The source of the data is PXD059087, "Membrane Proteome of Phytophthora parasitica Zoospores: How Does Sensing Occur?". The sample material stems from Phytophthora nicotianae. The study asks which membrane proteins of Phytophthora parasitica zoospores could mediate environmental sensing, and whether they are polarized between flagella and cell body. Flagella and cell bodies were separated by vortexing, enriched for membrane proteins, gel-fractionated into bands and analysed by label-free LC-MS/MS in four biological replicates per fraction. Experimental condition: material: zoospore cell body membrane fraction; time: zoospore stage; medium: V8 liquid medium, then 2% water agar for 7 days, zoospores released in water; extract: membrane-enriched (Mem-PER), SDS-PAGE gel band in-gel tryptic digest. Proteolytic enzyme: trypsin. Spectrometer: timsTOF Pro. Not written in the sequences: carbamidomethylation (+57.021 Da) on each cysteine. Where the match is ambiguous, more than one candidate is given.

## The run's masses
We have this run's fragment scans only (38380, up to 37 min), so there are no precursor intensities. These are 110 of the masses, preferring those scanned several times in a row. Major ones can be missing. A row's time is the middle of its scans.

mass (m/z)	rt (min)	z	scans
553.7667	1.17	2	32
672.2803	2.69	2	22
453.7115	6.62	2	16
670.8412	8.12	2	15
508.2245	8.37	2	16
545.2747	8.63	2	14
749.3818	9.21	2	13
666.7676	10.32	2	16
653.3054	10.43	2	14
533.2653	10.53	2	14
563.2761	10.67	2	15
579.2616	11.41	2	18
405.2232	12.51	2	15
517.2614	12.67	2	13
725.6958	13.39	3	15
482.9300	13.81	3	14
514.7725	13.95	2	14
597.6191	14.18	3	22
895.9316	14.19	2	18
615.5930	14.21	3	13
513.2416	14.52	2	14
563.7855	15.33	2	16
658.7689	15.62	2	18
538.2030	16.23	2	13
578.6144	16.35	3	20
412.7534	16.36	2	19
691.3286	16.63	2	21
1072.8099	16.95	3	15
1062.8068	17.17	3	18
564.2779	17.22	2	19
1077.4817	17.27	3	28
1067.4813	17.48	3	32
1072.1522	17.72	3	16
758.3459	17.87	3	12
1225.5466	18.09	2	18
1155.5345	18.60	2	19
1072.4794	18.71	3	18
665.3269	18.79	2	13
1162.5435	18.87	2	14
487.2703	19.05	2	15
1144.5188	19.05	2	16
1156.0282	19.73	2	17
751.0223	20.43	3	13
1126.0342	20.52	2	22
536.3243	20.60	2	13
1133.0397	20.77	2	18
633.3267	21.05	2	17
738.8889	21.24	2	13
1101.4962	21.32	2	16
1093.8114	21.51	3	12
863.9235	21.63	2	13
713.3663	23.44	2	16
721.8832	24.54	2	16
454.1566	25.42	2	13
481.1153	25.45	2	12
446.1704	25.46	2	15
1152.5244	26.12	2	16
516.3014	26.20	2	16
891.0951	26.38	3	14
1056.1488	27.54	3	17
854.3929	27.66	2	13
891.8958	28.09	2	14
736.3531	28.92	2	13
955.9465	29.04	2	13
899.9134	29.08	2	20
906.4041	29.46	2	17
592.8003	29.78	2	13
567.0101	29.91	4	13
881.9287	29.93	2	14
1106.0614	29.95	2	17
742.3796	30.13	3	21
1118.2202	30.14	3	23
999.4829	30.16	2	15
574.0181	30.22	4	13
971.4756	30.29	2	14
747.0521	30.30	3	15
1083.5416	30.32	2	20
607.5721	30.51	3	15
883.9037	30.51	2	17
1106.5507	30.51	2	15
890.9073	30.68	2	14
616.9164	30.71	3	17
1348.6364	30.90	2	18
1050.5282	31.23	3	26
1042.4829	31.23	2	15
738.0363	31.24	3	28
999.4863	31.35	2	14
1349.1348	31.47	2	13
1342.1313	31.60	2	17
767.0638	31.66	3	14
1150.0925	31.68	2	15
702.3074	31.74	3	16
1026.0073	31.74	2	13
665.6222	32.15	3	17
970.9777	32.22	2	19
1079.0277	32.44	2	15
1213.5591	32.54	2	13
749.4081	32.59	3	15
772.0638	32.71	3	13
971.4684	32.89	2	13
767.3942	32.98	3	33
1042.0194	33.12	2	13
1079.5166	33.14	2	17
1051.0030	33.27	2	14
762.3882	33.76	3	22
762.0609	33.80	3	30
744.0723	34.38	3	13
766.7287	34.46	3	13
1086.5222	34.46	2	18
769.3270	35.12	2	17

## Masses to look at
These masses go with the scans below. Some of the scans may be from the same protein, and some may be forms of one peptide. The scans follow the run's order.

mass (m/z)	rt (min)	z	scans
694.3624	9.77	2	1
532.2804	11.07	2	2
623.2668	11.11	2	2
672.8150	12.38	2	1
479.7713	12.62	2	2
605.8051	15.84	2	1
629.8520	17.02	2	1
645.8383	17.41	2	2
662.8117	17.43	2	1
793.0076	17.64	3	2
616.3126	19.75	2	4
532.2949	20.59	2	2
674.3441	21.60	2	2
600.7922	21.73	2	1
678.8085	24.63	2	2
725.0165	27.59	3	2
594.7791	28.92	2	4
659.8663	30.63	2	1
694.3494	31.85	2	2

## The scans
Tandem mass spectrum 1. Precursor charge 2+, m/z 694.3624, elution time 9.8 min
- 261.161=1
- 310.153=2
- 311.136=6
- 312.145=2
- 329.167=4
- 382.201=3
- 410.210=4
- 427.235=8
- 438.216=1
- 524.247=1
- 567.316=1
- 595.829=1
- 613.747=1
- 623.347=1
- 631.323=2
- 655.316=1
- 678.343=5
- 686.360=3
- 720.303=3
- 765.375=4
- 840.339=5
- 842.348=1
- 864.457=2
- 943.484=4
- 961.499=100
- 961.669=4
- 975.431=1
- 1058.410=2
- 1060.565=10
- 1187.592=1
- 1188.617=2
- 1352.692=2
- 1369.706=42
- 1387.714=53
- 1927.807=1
Ion assignments:
678.343  y7
765.375  y8 +S
864.457  y9 +V
961.499  y10 +P
1060.565  y11 +V
1188.617  y12 +Q
427.235  b4
623.347  b6 +PV
943.484  y10-H2O
310.153  b3-H2O
311.136  b3-NH3
410.210  b4-NH3
1387.714  precursor
Top candidate: QAQVPVSGTSTANK
Estimated confidence: 0.90

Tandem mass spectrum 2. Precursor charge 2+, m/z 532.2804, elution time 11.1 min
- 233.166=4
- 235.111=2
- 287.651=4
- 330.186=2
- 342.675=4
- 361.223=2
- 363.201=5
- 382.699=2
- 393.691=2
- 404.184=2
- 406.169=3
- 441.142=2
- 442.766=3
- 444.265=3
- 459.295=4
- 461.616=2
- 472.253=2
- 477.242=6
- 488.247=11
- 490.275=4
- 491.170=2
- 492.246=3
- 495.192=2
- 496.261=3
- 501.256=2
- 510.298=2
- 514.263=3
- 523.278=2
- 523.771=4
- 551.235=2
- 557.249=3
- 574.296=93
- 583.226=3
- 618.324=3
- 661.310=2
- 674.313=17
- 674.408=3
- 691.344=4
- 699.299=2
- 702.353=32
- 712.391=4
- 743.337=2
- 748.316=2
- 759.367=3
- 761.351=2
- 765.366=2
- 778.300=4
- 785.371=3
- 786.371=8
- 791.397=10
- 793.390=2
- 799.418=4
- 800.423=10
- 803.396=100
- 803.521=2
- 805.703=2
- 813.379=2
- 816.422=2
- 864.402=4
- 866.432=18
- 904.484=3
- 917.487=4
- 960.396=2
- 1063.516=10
Ion assignments:
363.201  y3 +STR
477.242  y5 +GG
574.296  y6 +P
287.651  y6²⁺
702.353  y7 +Q
803.396  y8 +T
342.675  y7-H2O²⁺
786.371  y8-NH3
393.691  y8-NH3²⁺
472.253  b4-H2O
233.166  a2
523.278  precursor-H2O²⁺
523.771  precursor-NH3²⁺
Top candidate: FITQPGGSTR
Estimated confidence: 0.95

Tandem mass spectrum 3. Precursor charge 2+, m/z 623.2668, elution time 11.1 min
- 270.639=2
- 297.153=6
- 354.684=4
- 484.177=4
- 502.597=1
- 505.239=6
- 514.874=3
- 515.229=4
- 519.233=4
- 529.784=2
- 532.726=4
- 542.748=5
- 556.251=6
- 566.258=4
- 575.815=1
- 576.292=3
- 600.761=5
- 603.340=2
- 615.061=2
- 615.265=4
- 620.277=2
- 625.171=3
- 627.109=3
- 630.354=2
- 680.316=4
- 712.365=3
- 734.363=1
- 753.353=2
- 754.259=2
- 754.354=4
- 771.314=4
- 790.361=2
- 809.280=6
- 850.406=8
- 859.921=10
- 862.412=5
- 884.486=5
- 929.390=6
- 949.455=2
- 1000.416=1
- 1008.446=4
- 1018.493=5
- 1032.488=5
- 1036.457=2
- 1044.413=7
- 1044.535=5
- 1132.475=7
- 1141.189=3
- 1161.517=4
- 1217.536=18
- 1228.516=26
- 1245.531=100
Ion assignments: none made
Top candidate: no confident match

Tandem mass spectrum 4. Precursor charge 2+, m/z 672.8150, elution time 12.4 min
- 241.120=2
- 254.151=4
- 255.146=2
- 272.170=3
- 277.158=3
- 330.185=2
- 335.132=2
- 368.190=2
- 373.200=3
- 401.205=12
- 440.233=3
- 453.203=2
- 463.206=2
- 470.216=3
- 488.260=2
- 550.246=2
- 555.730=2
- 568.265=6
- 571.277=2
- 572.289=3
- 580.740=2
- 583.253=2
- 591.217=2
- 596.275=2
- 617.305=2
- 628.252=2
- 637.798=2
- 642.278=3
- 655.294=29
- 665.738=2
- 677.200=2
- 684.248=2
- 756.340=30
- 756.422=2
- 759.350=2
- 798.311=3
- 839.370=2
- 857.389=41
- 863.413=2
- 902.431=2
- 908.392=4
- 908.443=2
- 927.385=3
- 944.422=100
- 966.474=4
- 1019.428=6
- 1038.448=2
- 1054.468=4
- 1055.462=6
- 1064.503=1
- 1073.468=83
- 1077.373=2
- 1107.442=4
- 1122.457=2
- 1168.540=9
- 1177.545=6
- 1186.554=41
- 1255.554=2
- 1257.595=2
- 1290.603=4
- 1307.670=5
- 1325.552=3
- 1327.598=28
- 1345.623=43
Ion assignments:
568.265  y4
655.294  y5 +S
756.340  y6 +T
857.389  y7 +T
944.422  y8 +S
1073.468  y9 +E
1186.554  y10 +I
401.205  b4
550.246  y4-H2O
839.370  y7-H2O
927.385  y8-NH3
1055.462  y9-H2O
1168.540  y10-H2O
254.151  b3-H2O
571.277  b6-H2O
759.350  b8-H2O
Top candidate: ASIESTTSEYEK
Estimated confidence: 0.99

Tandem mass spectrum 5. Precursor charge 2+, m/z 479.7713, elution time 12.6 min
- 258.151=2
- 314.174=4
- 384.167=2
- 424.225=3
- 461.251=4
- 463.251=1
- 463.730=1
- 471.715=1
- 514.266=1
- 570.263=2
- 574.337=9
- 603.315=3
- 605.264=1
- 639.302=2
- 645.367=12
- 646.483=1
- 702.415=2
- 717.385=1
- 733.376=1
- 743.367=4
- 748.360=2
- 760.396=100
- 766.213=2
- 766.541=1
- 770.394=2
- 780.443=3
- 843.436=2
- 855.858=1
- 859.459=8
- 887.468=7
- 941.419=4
Ion assignments:
461.251  y4
574.337  y5 +L
645.367  y6 +A
760.396  y7 +D
859.459  y8 +V
314.174  b3 +VVD
258.151  y2-H2O
743.367  y7-NH3
Top candidate: VVDALNATR
Estimated confidence: 0.99

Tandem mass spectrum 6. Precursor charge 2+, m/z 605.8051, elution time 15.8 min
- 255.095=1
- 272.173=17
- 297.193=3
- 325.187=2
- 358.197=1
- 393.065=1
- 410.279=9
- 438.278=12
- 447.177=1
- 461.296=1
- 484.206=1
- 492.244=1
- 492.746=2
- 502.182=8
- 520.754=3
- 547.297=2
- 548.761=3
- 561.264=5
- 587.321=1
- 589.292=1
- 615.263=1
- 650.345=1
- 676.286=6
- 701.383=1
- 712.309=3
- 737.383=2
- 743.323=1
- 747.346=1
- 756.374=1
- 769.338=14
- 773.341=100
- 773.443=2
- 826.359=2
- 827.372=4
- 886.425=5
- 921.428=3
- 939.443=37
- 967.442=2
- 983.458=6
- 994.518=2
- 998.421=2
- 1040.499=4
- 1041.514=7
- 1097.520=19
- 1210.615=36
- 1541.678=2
Ion assignments:
272.173  y2 +PR
561.264  y5 +SSD
676.286  y6 +D
773.341  y7 +P
886.425  y8 +L
492.244  y9²⁺ +P
1040.499  y10 +G
520.754  y10²⁺
1097.520  y11 +G
325.187  b4
650.345  b7 +LPD
737.383  b8 +S
939.443  b10 +SD
921.428  b10-H2O
297.193  a4
Top candidate: IGGPLPDSSDPR
Estimated confidence: 0.99

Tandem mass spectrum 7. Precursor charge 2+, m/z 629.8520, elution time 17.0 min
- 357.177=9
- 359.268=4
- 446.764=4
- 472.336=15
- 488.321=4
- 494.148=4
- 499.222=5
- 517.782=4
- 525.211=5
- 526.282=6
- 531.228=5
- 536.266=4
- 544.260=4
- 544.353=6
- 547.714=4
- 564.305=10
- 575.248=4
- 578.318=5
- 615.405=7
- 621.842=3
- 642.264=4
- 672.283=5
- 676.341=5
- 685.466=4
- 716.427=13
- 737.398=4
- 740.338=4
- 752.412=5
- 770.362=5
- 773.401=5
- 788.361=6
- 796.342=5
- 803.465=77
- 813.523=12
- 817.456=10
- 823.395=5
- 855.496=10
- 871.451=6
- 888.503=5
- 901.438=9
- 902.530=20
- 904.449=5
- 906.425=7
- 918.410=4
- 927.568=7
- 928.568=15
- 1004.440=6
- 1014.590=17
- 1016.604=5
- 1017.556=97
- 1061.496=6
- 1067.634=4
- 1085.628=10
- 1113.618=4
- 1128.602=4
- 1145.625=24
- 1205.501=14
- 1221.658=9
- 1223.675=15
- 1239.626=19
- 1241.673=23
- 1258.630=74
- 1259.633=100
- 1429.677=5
Ion assignments:
544.353  y6
716.427  y8 +TA
803.465  y9 +S
902.530  y10 +V
1017.556  y11 +D
1145.625  y12 +Q
357.177  b3 +LQD
871.451  b9
1128.602  y12-NH3
564.305  y12-H2O²⁺
Top candidate: LQDVSTAGVVAAK
Estimated confidence: 0.99

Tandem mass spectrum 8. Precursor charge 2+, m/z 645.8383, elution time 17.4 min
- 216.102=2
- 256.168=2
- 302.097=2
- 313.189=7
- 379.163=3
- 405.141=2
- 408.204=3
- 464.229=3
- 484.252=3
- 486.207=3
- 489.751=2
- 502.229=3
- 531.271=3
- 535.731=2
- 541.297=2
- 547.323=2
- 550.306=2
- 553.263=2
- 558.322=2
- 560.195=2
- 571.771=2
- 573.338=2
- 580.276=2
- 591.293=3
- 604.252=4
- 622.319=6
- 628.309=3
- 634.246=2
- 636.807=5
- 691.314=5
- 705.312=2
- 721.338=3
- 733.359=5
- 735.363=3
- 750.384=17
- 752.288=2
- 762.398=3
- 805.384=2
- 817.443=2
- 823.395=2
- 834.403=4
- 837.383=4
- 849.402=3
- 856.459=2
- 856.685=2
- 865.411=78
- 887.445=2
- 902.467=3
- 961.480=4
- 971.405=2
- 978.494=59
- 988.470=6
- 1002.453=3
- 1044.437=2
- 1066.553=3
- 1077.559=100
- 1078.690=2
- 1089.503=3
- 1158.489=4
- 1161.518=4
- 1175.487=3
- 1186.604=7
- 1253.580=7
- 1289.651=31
Ion assignments:
622.319  y6
750.384  y7 +Q
865.411  y8 +D
978.494  y9 +I
489.751  y9²⁺
1077.559  y10 +V
313.189  b3 +NVV
541.297  b5 +ID
733.359  y7-NH3
961.480  y9-NH3
379.163  int QSY
Top candidate: NVVIDQSYGAPK
Estimated confidence: 0.90

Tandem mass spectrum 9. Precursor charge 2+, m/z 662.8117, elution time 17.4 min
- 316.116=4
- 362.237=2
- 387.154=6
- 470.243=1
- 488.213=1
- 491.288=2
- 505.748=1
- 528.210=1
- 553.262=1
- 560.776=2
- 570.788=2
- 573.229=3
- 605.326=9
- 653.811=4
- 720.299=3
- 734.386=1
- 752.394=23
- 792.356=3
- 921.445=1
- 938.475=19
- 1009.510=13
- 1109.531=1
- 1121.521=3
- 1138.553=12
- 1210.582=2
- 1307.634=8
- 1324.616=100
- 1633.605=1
Ion assignments:
362.237  y3 +KSK
491.288  y4 +E
605.326  y5 +N
752.394  y6 +F
938.475  y7 +W
1009.510  y8 +A
1138.553  y9 +E
316.116  b3 +DAE
387.154  b4 +A
573.229  b5 +W
720.299  b6 +F
734.386  y6-H2O
921.445  y7-NH3
1121.521  y9-NH3
560.776  y9-H2O²⁺
653.811  precursor-H2O²⁺
1324.616  precursor
Top candidate: DAEAWFNEKSK
Estimated confidence: 0.99

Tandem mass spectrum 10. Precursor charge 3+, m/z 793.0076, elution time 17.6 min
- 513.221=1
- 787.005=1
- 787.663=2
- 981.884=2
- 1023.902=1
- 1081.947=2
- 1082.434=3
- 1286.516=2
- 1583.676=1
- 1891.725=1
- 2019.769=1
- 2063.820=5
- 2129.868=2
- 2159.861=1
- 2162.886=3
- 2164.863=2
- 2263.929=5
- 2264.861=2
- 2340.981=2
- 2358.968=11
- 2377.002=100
Ion assignments: none made
Top candidate: no confident match

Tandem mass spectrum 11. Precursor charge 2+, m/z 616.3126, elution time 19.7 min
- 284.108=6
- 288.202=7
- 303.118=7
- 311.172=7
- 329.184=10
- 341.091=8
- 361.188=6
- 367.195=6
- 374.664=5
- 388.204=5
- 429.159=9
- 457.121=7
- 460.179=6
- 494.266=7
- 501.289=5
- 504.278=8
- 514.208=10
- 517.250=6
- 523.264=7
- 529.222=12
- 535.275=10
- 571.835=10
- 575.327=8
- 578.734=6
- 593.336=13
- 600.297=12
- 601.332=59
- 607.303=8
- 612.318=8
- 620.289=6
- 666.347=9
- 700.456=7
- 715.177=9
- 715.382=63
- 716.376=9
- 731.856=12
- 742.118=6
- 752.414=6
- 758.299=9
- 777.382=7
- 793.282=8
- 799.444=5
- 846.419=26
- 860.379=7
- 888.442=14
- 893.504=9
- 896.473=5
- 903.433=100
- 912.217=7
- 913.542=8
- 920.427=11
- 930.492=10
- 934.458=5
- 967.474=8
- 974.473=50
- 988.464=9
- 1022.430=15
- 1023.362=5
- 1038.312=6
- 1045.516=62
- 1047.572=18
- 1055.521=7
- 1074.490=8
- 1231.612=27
Ion assignments:
288.202  y2 +LR
504.278  y4 +TD
601.332  y5 +P
715.382  y6 +N
846.419  y7 +M
903.433  y8 +G
974.473  y9 +A
1045.516  y10 +A
523.264  y10²⁺
329.184  b4
517.250  b6 +GM
311.172  b4-H2O
607.303  precursor-H2O²⁺
1231.612  precursor
Top candidate: SVAAGMNPTDLR
Estimated confidence: 0.99

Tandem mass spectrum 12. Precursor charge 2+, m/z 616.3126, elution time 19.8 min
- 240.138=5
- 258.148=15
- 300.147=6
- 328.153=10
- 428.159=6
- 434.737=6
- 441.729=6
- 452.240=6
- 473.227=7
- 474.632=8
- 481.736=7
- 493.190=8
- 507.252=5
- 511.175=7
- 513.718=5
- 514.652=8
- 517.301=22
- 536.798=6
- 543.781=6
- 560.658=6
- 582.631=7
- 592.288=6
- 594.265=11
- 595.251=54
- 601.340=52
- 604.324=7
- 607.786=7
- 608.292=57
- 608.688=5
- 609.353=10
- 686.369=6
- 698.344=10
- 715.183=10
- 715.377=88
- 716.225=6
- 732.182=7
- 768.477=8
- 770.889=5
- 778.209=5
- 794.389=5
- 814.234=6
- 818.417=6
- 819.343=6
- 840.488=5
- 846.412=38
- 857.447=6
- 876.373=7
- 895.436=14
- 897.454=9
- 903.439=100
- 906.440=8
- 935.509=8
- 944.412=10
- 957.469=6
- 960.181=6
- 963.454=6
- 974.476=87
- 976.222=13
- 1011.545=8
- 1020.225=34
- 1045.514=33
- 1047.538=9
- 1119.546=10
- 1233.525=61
Same precursor as scan 11 and at about the same time. Shared peaks include scan 11's y5, y6, y7, y8, y9 and y10.
Ion assignments:
601.340  y5
715.377  y6 +N
846.412  y7 +M
903.439  y8 +G
974.476  y9 +A
1045.514  y10 +A
258.148  b3 +SVA
944.412  b10
698.344  y6-NH3
240.138  b3-H2O
607.786  precursor-NH3²⁺
Top candidate: SVAAGMNPTDLR
Estimated confidence: 0.99

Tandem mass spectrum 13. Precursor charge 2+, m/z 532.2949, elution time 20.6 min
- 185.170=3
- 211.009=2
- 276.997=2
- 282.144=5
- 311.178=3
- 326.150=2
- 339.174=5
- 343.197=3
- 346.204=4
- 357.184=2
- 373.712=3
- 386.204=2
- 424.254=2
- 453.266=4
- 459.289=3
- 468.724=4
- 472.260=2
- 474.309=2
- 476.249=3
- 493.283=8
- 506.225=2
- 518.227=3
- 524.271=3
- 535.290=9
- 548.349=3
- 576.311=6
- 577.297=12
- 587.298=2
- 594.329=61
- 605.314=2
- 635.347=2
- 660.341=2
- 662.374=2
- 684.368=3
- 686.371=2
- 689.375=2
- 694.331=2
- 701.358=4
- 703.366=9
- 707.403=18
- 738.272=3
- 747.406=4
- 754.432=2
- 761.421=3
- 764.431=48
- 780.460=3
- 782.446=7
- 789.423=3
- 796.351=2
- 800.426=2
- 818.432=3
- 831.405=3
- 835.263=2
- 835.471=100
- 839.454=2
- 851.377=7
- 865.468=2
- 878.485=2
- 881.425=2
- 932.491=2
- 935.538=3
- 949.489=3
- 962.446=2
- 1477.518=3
Ion assignments:
346.204  y3 +AQK
493.283  y4 +F
594.329  y5 +T
707.403  y6 +I
764.431  y7 +G
835.471  y8 +A
357.184  b4
789.423  b8
476.249  y4-NH3
576.311  y5-H2O
577.297  y5-NH3
747.406  y7-NH3
373.712  y7-H2O²⁺
818.432  y8-NH3
282.144  b3-H2O
339.174  b4-H2O
761.421  a8
343.197  int AGIT
Top candidate: EVAGITFAQK
Estimated confidence: 0.99

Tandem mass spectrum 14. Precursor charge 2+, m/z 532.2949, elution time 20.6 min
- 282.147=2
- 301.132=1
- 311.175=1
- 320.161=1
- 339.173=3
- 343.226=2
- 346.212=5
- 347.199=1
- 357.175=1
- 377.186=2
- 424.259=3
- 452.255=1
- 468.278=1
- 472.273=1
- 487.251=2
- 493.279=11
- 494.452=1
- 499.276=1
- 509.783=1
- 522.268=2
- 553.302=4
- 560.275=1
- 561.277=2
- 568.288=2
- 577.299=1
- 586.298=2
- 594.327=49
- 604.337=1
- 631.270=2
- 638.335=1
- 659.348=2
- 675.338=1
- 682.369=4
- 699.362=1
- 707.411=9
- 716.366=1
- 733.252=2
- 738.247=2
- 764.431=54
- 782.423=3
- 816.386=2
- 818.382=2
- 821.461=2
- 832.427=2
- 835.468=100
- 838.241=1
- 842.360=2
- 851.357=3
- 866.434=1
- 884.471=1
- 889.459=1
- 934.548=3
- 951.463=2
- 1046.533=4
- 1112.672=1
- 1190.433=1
Same precursor as scan 13 and at about the same time. The peaks in common include scan 13's b4, y3, y4, y5, y6, y7 and y8.
Ion assignments:
346.212  y3 +AQK
493.279  y4 +F
594.327  y5 +T
707.411  y6 +I
764.431  y7 +G
835.468  y8 +A
934.548  y9 +V
357.175  b4
577.299  y5-NH3
282.147  b3-H2O
339.173  b4-H2O
452.255  b5-H2O
553.302  b6-H2O
320.161  int TFA
Top candidate: EVAGITFAQK
Estimated confidence: 0.99

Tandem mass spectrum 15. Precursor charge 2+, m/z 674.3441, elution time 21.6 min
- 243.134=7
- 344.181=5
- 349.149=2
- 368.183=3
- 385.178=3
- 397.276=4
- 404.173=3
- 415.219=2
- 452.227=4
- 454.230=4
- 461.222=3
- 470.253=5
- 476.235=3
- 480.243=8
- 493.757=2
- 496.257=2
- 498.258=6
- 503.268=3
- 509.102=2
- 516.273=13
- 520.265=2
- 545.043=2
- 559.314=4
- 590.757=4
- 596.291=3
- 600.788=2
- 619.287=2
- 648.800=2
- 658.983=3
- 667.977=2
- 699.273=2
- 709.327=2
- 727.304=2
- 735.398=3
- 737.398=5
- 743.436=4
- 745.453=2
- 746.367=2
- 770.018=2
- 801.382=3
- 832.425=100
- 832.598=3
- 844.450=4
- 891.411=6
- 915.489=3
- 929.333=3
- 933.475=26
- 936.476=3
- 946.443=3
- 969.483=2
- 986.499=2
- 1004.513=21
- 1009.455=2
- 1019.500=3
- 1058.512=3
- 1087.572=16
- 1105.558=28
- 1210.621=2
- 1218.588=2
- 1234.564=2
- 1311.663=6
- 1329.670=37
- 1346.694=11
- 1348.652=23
Ion assignments:
368.183  y7²⁺
832.425  y8 +P
933.475  y9 +T
1004.513  y10 +A
1105.558  y11 +T
243.134  b2 +LE
344.181  b3 +T
415.219  b4 +A
516.273  b5 +T
986.499  b9
493.757  y10-H2O²⁺
498.258  b5-H2O
Top candidate: LETATPEMLGSAK
Estimated confidence: 0.99

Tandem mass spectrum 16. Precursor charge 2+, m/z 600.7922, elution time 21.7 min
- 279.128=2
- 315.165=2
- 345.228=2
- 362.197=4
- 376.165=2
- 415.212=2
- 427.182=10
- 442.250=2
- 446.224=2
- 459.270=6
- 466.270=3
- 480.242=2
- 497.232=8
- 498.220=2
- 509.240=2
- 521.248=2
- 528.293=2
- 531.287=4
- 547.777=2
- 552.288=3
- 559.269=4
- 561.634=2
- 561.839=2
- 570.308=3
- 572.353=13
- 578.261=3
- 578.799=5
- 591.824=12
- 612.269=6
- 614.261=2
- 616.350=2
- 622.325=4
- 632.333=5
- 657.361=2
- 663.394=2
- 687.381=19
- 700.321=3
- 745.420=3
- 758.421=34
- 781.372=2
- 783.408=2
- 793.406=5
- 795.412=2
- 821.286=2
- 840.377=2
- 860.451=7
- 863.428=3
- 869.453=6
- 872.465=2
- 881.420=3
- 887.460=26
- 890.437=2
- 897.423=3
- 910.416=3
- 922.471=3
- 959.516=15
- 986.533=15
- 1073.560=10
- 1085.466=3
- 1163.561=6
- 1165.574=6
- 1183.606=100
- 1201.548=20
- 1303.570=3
Ion assignments: none made
Top candidate: no reliable match

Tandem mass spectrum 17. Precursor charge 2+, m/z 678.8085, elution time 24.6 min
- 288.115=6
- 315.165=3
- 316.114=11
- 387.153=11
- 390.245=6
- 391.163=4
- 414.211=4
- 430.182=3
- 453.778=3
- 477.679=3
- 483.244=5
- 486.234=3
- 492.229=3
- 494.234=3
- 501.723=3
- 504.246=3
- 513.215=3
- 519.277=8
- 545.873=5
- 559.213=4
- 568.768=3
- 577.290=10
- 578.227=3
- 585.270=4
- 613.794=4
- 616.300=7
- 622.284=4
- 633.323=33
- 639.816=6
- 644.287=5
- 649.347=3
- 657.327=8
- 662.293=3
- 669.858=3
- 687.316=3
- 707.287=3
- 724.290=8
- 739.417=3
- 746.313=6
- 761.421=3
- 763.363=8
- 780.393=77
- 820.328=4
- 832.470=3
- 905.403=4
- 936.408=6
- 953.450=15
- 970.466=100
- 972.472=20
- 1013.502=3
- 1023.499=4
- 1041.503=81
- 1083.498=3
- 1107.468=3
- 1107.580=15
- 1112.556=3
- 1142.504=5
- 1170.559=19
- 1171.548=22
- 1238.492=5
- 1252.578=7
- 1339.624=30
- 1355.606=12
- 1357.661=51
Ion assignments: none made
Top candidate: no peptide assigned

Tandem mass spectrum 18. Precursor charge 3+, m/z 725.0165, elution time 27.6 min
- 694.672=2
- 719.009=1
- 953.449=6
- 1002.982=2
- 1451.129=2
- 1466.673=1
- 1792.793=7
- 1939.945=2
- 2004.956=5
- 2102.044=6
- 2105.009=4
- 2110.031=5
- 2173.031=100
Ion assignments: none made
Top candidate: no confident match

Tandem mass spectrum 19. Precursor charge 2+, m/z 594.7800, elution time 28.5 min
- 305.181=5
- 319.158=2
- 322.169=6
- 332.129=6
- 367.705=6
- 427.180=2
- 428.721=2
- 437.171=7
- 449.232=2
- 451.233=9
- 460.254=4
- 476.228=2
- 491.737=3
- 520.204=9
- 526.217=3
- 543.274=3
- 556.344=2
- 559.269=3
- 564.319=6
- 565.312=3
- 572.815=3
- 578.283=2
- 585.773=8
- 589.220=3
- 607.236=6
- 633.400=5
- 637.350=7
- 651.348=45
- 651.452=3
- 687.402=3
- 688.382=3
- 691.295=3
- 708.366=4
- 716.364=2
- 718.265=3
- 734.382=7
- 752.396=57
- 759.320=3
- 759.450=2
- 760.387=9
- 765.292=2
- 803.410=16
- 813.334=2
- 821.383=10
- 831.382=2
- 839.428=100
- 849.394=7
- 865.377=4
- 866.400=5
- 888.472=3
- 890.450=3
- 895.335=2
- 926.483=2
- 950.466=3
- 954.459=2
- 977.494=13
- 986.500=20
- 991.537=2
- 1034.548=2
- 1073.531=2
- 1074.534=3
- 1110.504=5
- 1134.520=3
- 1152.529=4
Ion assignments:
451.233  y3 +EFR
564.319  y4 +I
651.348  y5 +S
752.396  y6 +T
839.428  y7 +S
986.500  y8 +F
1073.531  y9 +S
437.171  b4
734.382  y6-H2O
332.129  b3-H2O
520.204  b5-H2O
607.236  b6-H2O
585.773  precursor-H2O²⁺
1074.534  y9 M+1
Top candidate: DSFSTSIEFR
Estimated confidence: 0.99

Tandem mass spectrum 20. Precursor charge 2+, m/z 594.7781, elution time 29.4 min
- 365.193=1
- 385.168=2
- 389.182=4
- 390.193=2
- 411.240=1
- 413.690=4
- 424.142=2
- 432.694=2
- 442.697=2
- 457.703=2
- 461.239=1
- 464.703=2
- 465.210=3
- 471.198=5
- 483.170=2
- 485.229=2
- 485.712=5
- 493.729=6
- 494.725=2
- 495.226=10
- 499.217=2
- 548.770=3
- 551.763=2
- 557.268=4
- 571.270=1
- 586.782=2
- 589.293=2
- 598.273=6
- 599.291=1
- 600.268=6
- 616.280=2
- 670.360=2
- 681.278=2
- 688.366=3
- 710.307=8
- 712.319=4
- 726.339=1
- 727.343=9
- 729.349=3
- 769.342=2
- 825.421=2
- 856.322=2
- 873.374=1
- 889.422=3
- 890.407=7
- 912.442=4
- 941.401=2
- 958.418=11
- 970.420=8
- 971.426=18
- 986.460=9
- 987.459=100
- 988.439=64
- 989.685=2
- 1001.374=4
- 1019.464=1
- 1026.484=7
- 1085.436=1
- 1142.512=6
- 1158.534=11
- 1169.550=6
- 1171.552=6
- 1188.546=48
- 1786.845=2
Ion assignments: none made
Top candidate: unidentified

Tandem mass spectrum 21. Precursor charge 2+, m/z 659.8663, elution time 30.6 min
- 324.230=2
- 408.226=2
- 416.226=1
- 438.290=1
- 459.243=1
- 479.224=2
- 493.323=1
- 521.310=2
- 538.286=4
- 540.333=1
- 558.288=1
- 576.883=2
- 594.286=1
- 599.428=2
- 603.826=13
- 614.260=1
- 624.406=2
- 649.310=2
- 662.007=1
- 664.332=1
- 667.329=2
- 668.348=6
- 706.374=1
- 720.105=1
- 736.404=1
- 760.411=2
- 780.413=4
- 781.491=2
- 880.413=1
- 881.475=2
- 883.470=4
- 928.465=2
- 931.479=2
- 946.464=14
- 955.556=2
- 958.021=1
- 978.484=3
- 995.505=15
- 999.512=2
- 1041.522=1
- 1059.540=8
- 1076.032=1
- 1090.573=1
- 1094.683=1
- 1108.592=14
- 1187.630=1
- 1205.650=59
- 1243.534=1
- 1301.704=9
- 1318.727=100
Ion assignments:
538.286  y4
667.329  y5 +E
780.413  y6 +L
881.475  y7 +T
995.505  y8 +N
1108.592  y9 +L
1205.650  y10 +P
324.230  b3 +IPL
1059.540  b9
649.310  y5-H2O
978.484  y8-NH3
1090.573  y9-H2O
1187.630  y10-H2O
521.310  b5-H2O
1041.522  b9-H2O
1318.727  precursor
Top candidate: IPLNTLEYDIK
Estimated confidence: 0.99

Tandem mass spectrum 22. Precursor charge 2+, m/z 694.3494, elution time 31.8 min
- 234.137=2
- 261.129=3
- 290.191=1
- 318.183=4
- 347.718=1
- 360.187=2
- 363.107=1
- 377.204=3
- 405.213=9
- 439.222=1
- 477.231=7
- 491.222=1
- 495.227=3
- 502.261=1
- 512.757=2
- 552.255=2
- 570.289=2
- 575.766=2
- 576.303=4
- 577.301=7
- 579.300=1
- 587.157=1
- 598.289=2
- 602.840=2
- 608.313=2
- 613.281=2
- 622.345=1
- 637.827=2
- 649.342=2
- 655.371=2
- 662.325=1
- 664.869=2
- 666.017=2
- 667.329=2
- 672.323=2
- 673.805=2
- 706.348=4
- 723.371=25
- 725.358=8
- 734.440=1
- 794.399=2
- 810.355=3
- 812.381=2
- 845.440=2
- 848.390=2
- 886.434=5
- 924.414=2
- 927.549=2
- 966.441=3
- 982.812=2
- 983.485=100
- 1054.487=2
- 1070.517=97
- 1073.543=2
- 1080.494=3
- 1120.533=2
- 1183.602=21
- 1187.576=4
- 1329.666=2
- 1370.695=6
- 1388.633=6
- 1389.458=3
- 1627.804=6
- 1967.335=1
Ion assignments:
477.231  y4
576.303  y5 +V
723.371  y6 +F
886.434  y7 +Y
983.485  y8 +P
1070.517  y9 +S
1183.602  y10 +I
318.183  b3 +GFI
405.213  b4 +S
502.261  b5 +P
706.348  y6-NH3
794.399  b7-H2O
290.191  a3
495.227  int SPYF
608.313  int PYFVT
Top candidate: GFISPYFVTDNK
Estimated confidence: 0.99

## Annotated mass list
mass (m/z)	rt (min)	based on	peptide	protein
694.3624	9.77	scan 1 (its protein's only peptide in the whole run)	QAQVPVSGTSTANK	Golgi apparatus membrane protein TVP15 (W2LL97) (rests on one peptide)
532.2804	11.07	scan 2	FITQPGGSTR	MGS-like domain-containing protein (A0A0W8CYI6)
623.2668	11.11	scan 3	no label	-
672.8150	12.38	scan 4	ASIESTTSEYEK	Chaperonin GroL (W2KT68)
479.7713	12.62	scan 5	VVDALNATR	Chaperonin GroL (W2KT68)
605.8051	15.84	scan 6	IGGPLPDSSDPR	ATP-binding Cassette (ABC) Superfamily (W2JD00)
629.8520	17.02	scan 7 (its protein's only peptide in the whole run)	LQDVSTAGVVAAK	Uncharacterized protein (W2MKI5) (rests on one peptide)
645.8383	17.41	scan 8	NVVIDQSYGAPK	Chaperonin GroL (W2KT68)
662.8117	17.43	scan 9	DAEAWFNEKSK	-
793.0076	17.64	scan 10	no label	-
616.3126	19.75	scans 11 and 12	SVAAGMNPTDLR	Chaperonin GroL (W2KT68)
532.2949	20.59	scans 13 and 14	EVAGITFAQK	MGS-like domain-containing protein (A0A0W8CYI6)
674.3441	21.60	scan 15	LETATPEMLGSAK	Chaperonin GroL (W2KT68)
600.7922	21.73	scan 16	no label	-
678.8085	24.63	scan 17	no label	-
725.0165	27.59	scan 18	no label	-
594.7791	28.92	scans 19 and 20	DSFSTSIEFR	MGS-like domain-containing protein (A0A0W8CYI6)
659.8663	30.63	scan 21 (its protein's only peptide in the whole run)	IPLNTLEYDIK	rps3 (rests on one peptide)
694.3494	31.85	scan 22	GFISPYFVTDNK	Chaperonin GroL (W2KT68)

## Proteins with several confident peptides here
- Scans 2, 13, 14 and 19: 3 peptides of MGS-like domain-containing protein (AM587_10007764, A0A0W8CYI6). These scans cover residues 178-187, 403-412 and 582-591 of its 616 residues.
- Scans 4, 5, 8, 11, 12, 15 and 22: 6 peptides of Chaperonin GroL (L914_12624, W2KT68). These scans cover residues 82-93, 151-162, 243-254, 354-366, 396-407 and 441-449 of its 598 residues.